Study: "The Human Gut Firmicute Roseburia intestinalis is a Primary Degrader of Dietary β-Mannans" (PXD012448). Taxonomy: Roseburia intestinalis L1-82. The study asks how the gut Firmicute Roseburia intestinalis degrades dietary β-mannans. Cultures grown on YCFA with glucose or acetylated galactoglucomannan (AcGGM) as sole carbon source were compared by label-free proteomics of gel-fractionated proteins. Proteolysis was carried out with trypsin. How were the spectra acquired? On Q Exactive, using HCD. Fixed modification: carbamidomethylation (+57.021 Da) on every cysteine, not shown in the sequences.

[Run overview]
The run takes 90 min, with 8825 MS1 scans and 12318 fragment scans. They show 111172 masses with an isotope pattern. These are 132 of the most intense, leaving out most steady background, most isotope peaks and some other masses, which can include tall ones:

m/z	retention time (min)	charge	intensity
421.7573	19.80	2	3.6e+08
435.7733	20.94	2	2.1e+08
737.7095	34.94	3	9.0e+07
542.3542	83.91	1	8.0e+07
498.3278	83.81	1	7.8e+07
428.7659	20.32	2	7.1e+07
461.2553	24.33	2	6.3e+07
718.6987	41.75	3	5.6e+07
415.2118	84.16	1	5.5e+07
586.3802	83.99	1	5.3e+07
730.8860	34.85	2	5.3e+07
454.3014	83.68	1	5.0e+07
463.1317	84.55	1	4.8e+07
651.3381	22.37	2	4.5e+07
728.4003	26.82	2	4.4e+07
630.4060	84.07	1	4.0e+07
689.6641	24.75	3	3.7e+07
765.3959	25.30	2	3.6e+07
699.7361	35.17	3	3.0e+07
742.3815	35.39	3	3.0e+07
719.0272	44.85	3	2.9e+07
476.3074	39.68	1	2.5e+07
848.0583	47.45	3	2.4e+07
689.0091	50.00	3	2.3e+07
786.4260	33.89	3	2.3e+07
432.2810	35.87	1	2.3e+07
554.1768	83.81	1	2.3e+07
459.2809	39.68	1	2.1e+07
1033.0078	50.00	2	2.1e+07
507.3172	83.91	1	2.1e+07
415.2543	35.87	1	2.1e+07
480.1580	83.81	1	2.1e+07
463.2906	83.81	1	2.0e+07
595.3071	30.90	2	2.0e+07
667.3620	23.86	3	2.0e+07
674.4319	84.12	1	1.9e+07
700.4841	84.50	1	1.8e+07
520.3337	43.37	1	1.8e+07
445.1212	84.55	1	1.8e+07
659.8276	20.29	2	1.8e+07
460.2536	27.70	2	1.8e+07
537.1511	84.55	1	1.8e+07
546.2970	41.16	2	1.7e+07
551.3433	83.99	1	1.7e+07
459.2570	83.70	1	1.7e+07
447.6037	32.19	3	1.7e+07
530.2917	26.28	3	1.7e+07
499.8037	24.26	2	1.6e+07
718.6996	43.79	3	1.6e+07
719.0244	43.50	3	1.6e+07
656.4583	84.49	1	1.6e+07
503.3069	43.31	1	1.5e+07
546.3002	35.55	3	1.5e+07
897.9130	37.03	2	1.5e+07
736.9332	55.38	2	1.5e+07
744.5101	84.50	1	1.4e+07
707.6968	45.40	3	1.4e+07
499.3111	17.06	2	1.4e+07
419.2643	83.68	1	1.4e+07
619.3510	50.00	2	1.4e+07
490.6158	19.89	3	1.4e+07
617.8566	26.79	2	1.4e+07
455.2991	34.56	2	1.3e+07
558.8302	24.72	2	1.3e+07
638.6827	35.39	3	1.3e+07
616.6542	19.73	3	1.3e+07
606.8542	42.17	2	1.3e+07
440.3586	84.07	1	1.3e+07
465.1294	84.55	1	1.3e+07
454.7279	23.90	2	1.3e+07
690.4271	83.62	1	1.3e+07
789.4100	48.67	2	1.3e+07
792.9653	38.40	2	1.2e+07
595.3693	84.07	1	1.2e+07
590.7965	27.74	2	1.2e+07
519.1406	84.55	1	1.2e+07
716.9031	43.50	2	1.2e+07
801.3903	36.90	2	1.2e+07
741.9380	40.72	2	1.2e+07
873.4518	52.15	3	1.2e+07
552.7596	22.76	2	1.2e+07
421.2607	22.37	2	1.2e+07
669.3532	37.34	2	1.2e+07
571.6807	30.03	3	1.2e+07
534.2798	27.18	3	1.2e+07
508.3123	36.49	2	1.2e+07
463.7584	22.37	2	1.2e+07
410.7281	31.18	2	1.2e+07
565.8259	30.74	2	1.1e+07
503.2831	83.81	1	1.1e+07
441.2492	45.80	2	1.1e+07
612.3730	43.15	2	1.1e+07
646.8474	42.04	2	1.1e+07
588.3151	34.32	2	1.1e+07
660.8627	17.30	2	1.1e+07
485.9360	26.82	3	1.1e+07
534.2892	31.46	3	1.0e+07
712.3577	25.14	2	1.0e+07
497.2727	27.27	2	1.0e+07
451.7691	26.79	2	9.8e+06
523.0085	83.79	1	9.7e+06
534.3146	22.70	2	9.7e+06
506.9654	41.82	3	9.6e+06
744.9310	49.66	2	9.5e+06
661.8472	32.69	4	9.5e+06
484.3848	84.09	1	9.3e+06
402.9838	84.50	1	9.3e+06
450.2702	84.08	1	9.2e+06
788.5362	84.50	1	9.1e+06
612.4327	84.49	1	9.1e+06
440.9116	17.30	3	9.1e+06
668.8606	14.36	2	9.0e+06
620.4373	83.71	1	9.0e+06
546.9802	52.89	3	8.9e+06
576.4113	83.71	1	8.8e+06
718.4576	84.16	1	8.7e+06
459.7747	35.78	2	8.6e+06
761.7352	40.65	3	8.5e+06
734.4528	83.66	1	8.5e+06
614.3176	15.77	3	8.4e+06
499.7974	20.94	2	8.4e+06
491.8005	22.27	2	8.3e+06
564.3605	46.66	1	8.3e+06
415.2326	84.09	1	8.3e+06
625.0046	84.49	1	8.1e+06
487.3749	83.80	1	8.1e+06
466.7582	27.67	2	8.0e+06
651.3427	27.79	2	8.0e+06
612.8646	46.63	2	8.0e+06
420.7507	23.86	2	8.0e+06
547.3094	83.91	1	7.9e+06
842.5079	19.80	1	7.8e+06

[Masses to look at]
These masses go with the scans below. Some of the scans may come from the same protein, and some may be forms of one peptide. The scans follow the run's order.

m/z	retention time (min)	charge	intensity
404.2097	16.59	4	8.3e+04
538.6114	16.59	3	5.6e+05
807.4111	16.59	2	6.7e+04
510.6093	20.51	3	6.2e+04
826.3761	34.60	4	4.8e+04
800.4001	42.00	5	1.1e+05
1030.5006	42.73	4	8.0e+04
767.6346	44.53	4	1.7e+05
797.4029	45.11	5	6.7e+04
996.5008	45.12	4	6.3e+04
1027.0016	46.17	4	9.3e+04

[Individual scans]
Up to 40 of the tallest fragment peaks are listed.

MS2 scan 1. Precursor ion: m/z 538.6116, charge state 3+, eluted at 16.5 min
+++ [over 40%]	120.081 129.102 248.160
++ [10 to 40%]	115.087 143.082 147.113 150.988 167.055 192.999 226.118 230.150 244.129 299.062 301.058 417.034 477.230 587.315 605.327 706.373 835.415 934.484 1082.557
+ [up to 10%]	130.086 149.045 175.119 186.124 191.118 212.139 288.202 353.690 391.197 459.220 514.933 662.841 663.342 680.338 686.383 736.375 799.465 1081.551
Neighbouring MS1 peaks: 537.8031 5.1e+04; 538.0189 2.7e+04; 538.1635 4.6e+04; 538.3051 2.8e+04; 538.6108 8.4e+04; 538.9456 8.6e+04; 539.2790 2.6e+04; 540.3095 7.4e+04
Putative IDs:
* AAFDKFVETKNDTK | 0.99
Source protein: Pyruvate:ferredoxin oxidoreductase (nifJ, C7GD83)
Interpreted peaks:
115.087: a2
120.081: Imm-F
129.102: y1-H2O
130.086: y1-NH3
143.082: b2
147.113: y1
230.150: y2-H2O
244.129: internal DK
248.160: y2
353.690: y6^2
391.197: internal FDK
459.220: y4-H2O
477.230: y4
514.933: y13^3
587.315: y5-H2O
605.327: y5
662.841: y11^2
663.342: y11^2 M+1
680.338: b6
706.373: y6
736.375: y12^2
835.415: y7
934.484: y8
1081.551: y9
1082.557: y9 M+1

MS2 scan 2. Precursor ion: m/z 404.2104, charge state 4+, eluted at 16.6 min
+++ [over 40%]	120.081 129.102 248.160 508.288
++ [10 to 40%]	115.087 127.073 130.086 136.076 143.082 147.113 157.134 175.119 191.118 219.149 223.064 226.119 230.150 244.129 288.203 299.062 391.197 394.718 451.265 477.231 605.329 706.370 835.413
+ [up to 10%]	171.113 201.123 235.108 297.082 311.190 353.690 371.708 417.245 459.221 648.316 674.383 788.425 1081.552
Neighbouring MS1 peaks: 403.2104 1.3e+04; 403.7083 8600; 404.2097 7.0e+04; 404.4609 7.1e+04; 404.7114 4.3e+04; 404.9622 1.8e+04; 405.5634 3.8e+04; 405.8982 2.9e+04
Same neutral mass as scan 1, in a different charge state and at about the same time. Recurring here: that scan's y1, y2, y4, y5, y6, y6^2, y7 and y9.
Putative IDs:
* AAFDKFVETKNDTK | 0.99
Source protein: Pyruvate:ferredoxin oxidoreductase (nifJ, C7GD83)
Interpreted peaks:
115.087: a2
120.081: Imm-F
129.102: y1-H2O
130.086: y1-NH3
143.082: b2
147.113: y1
230.150: y2-H2O
244.129: internal DK
248.160: y2
353.690: y6^2
391.197: internal FDK
459.221: y4-H2O
477.231: y4
605.329: y5
706.370: y6
835.413: y7
1081.552: y9

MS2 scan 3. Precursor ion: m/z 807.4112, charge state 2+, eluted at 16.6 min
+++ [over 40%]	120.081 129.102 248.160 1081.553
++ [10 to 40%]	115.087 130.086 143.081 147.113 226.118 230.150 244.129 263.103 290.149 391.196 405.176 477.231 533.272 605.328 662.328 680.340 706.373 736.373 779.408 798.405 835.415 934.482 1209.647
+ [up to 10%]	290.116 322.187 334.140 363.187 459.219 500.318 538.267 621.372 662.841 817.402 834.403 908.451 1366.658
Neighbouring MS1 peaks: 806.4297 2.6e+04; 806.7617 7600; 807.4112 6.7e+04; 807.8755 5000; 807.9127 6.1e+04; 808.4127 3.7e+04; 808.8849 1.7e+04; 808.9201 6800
The same neutral mass as scan 2, at another charge and at about the same time. The peaks in common include scan 2's b2, y1, y2, y4, y5, y6, y7 and y9.
Putative IDs:
* AAFDKFVETKNDTK | 0.99
Source protein: Pyruvate:ferredoxin oxidoreductase (nifJ, C7GD83)
Interpreted peaks:
115.087: a2
120.081: Imm-F
129.102: y1-H2O
130.086: y1-NH3
143.081: b2
147.113: y1
230.150: y2-H2O
244.129: internal DK
248.160: y2
263.103: internal FD
290.149: b3
334.140: internal AFD
363.187: y3
391.196: internal FDK
405.176: b4
459.219: y4-H2O
477.231: y4
533.272: b5
538.267: internal FDKF
605.328: y5
662.328: b6-H2O
662.841: y11^2
680.340: b6
706.373: y6
736.373: y12^2
779.408: b7
798.405: precursor-H2O^2
817.402: y7-H2O
835.415: y7
908.451: b8
934.482: y8
1081.553: y9
1209.647: y10
1366.658: b12

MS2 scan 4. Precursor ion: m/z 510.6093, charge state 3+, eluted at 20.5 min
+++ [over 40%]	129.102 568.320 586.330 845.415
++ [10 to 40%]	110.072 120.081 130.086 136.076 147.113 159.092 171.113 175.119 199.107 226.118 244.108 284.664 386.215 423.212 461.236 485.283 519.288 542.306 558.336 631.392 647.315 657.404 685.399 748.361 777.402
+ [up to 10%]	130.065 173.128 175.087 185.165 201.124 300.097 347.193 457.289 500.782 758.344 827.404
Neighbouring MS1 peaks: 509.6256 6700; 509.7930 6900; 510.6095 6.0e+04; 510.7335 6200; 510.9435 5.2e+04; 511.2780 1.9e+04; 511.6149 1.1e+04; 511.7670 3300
Putative IDs:
* RGTAVTVPTWNAEK | 0.99
Source protein: Pyruvate:ferredoxin oxidoreductase (nifJ, C7GD83)
Interpreted peaks:
129.102: y1-H2O
130.086: y1-NH3
147.113: y1
159.092: Imm-W
171.113: internal AV
173.128: internal VT-CO
199.107: internal PT
201.124: internal VT
284.664: b6-H2O^2
347.193: y3
386.215: b4
423.212: y7^2
457.289: a5
461.236: y4
485.283: b5
558.336: a6
568.320: b6-H2O
586.330: b6
647.315: y5
657.404: a7
685.399: b7
748.361: y6
827.404: y7-H2O
845.415: y7

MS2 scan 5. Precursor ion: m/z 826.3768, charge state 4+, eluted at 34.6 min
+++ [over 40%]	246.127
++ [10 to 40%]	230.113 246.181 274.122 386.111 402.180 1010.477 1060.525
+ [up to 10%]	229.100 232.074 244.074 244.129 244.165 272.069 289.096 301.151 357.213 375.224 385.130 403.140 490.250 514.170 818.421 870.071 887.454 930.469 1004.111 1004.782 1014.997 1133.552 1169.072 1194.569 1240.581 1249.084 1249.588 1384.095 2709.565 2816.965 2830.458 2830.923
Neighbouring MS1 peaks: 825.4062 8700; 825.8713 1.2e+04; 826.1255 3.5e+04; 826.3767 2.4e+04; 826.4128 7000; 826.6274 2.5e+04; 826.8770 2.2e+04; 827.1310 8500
Putative IDs:
* CIQCNQCAFVCSHATIRPFMLSEDEVK selected as M+2 | 0.80
* CIQCN[+0.9840]QCAFVCSHATIRPFMLSEDEVK selected as M+1 | 0.05
Either deamidation, or the instrument picked a heavier isotope.
Source protein: Pyruvate:ferredoxin oxidoreductase (nifJ, C7GD83)
Interpreted peaks for the first candidate:
232.074: internal CA
246.127: a2
246.181: y2
274.122: b2
289.096: internal QC
357.213: y3-H2O
375.224: y3
385.130: internal CSH
402.180: b3
403.140: internal QCN
490.250: y4
818.421: y14^2
930.469: y16^2
1010.477: y17^2
1133.552: y19^2
1169.072: y20^2
1194.569: y10
1240.581: y21-NH3^2
1249.084: y21^2
1249.588: y21^2 M+1

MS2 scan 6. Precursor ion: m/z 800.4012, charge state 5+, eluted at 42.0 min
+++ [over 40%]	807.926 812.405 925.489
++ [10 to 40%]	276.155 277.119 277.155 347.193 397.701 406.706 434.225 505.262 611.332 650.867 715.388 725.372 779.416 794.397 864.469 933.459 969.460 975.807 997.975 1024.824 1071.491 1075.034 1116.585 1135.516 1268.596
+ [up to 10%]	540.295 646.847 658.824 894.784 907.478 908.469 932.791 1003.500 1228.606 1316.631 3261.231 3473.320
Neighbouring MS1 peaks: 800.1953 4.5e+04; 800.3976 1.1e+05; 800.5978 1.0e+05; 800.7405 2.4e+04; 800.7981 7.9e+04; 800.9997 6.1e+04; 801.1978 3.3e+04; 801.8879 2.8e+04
Putative IDs:
* KGPAWANSLFEDNAEHGLGM[+15.9949]QIGQEVLRDQAIASAEK selected as M+1 | 0.99
Source protein: Pyruvate:ferredoxin oxidoreductase (nifJ, C7GD83)
Interpreted peaks:
276.155: y2
277.119: internal FE
347.193: y3
397.701: b8-H2O^2
406.706: b8^2
434.225: y4
505.262: y5
540.295: b5
611.332: b6
650.867: y12^2
658.824: b12^2
715.388: y13^2
725.372: b7
779.416: y14^2
794.397: b8-H2O
807.926: y15^2
812.405: b8
864.469: y16^2
907.478: b9-H2O
908.469: b9-NH3
925.489: b9
969.460: b18^2
975.807: y27^3
997.975: b19^2
1024.824: y28^3
1071.491: b20^2
1135.516: b21^2
1316.631: b12

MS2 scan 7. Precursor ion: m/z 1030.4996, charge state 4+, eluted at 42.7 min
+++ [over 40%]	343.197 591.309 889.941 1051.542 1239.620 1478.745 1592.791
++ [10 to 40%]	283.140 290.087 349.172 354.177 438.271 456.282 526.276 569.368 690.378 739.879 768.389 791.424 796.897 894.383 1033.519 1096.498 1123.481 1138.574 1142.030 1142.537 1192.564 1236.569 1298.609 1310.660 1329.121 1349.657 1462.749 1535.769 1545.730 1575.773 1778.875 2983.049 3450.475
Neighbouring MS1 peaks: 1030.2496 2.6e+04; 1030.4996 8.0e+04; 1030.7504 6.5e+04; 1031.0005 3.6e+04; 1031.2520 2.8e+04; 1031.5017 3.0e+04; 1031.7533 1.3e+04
Putative IDs:
* LITQLFGEHM[+15.9949]YISNATGCSSIWGGPAATSPYTVNKDSK selected as M+1 | 0.75
* LITQLFGEHM[+15.9949]YISN[+0.9840]ATGCSSIWGGPAATSPYTVNKDSK | 0.20
Either deamidation, or the instrument picked a heavier isotope.
Source protein: Pyruvate:ferredoxin oxidoreductase (nifJ, C7GD83)
Interpreted peaks for the first candidate:
283.140: internal GGPA
343.197: internal ITQ
349.172: y3
438.271: b4-H2O
456.282: b4
526.276: y9^2
569.368: b5
591.309: y5
690.378: y6
739.879: y14^2
768.389: y15^2
791.424: y7
796.897: y16^2
889.941: y17^2
1033.519: y20^2
1051.542: y9
1138.574: y10
1142.030: y22^2
1142.537: y22^2 M+1
1192.564: y23^2
1239.620: y11
1310.660: y12
1349.657: b11
1462.749: b12
1478.745: y14
1535.769: y15
1575.773: y16-NH3
1592.791: y16
1778.875: y17

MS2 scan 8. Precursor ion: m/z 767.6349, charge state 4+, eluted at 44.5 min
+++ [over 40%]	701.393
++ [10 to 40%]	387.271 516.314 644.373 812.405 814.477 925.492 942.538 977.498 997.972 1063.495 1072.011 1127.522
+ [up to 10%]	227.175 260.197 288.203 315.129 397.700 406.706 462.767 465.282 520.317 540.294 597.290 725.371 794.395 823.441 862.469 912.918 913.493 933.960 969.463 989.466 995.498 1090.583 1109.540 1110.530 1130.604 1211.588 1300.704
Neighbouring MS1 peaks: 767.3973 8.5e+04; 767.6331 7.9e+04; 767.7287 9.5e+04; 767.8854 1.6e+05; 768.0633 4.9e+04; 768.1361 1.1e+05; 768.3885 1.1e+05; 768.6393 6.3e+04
Putative IDs:
* KGPAWANSLFEDNAEHGLGMQIGQEVLR | 0.99
Source protein: Pyruvate:ferredoxin oxidoreductase (nifJ, C7GD83)
Interpreted peaks:
288.203: y2
315.129: internal NAE
387.271: y3
397.700: b8-H2O^2
406.706: b8^2
462.767: y8-H2O^2
516.314: y4
540.294: b5
644.373: y5
701.393: y6
725.371: b7
794.395: b8-H2O
812.405: b8
814.477: y7
912.918: b17^2
925.492: b9
933.960: y17^2
942.538: y8
969.463: b18^2
989.466: b19-NH3^2
997.972: b19^2
1063.495: b20^2
1072.011: y19^2
1127.522: b21^2
1130.604: y10
1300.704: y12

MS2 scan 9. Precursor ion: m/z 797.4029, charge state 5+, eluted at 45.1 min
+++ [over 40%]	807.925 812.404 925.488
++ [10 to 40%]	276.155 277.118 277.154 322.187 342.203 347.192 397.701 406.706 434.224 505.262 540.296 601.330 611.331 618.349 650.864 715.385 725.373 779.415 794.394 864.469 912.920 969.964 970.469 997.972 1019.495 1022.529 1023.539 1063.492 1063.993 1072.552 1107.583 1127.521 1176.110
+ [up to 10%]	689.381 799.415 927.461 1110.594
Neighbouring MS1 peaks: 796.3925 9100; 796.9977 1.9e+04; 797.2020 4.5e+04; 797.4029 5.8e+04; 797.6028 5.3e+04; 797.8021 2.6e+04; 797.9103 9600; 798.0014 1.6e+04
Putative IDs:
* KGPAWANSLFEDNAEHGLGMQIGQEVLRDQAIASAEK selected as M+2 | 0.99
Source protein: Pyruvate:ferredoxin oxidoreductase (nifJ, C7GD83)
Interpreted peaks:
276.155: y2
277.118: internal FE
342.203: internal EVL
347.192: y3
397.701: b8-H2O^2
406.706: b8^2
434.224: y4
505.262: y5
540.296: b5
601.330: y11^2
611.331: b6
618.349: y6
650.864: y12^2
689.381: y7
715.385: y13^2
725.373: b7
779.415: y14^2
794.394: b8-H2O
807.925: y15^2
812.404: b8
864.469: y16^2
912.920: b17^2
925.488: b9
927.461: y26^3
970.469: y27^3
997.972: b19^2
1019.495: y28^3
1022.529: y19^2
1063.492: b20^2
1063.993: b20^2 M+1
1072.552: b10
1107.583: y21^2
1127.521: b21^2
1176.110: y22^2

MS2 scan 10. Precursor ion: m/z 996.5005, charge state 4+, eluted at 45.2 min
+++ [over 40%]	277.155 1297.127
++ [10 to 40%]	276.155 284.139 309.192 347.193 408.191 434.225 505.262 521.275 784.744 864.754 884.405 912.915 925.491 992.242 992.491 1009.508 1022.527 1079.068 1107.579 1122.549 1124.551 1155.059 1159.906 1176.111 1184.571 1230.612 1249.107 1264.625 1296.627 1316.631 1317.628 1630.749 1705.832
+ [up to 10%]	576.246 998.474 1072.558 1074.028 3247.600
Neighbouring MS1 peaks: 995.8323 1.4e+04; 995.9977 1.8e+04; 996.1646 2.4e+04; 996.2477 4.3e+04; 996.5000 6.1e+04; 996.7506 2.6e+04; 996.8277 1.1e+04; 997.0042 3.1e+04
Putative IDs:
* KGPAWANSLFEDNAEHGLGMQIGQEVLRDQAIASAEK selected as M+2 | 0.90
Source protein: Pyruvate:ferredoxin oxidoreductase (nifJ, C7GD83)
Interpreted peaks:
276.155: y2
347.193: y3
434.225: y4
505.262: y5
884.405: b16^2
912.915: b17^2
925.491: b9
1022.527: y19^2
1072.558: b10
1079.068: y20^2
1107.579: y21^2
1176.111: y22^2
1184.571: b11-NH3
1316.631: b12
1317.628: b12 M+1
1630.749: b15

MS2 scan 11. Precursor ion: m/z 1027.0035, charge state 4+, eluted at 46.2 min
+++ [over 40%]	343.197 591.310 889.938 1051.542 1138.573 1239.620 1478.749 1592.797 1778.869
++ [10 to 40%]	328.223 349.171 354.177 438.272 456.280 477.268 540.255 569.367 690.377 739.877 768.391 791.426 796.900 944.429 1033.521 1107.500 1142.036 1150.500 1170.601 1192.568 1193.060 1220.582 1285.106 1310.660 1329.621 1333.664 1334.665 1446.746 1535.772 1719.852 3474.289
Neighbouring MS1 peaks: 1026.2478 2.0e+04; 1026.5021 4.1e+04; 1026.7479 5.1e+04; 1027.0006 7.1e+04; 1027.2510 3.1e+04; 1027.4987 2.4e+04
Putative IDs:
* LITQLFGEHMYISNATGCSSIWGGPAATSPYTVNKDSK selected as M+3 | 0.95
Source protein: Pyruvate:ferredoxin oxidoreductase (nifJ, C7GD83)
Interpreted peaks:
328.223: b3
343.197: internal ITQ
349.171: y3
438.272: b4-H2O
456.280: b4
477.268: y4
569.367: b5
591.310: y5
690.377: y6
739.877: y14^2
768.391: y15^2
791.426: y7
796.900: y16^2
889.938: y17^2
1033.521: y20^2
1051.542: y9
1138.573: y10
1142.036: y22^2
1170.601: b10
1192.568: y23^2
1193.060: y23^2 M+1
1239.620: y11
1285.106: y25^2
1310.660: y12
1333.664: b11
1334.665: b11 M+1
1446.746: b12
1478.749: y14
1535.772: y15
1592.797: y16
1778.869: y17

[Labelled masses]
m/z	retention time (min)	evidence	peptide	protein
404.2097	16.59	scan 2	AAFDKFVETKNDTK	nifJ
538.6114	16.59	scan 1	AAFDKFVETKNDTK	nifJ
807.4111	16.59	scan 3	AAFDKFVETKNDTK	nifJ
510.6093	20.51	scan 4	RGTAVTVPTWNAEK	nifJ
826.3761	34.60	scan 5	CIQCNQCAFVCSHATIRPFMLSEDEVK selected as M+2 (uncertain)	nifJ
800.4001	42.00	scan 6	KGPAWANSLFEDNAEHGLGM[+15.9949]QIGQEVLRDQAIASAEK selected as M+1	nifJ
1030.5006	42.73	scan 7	LITQLFGEHM[+15.9949]YISNATGCSSIWGGPAATSPYTVNKDSK selected as M+1 (uncertain)	nifJ
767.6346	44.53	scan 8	KGPAWANSLFEDNAEHGLGMQIGQEVLR	nifJ
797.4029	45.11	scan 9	KGPAWANSLFEDNAEHGLGMQIGQEVLRDQAIASAEK selected as M+2	nifJ
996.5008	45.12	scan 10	KGPAWANSLFEDNAEHGLGMQIGQEVLRDQAIASAEK selected as M+2	nifJ
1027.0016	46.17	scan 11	LITQLFGEHMYISNATGCSSIWGGPAATSPYTVNKDSK selected as M+3	nifJ

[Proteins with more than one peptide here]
- Scans 1, 2, 3, 4, 5, 6, 7, 8, 9, 10 and 11: 6 peptides of Pyruvate:ferredoxin oxidoreductase (nifJ, C7GD83). These scans cover residues 683-723, 828-902 and 915-928 of its 1181 residues.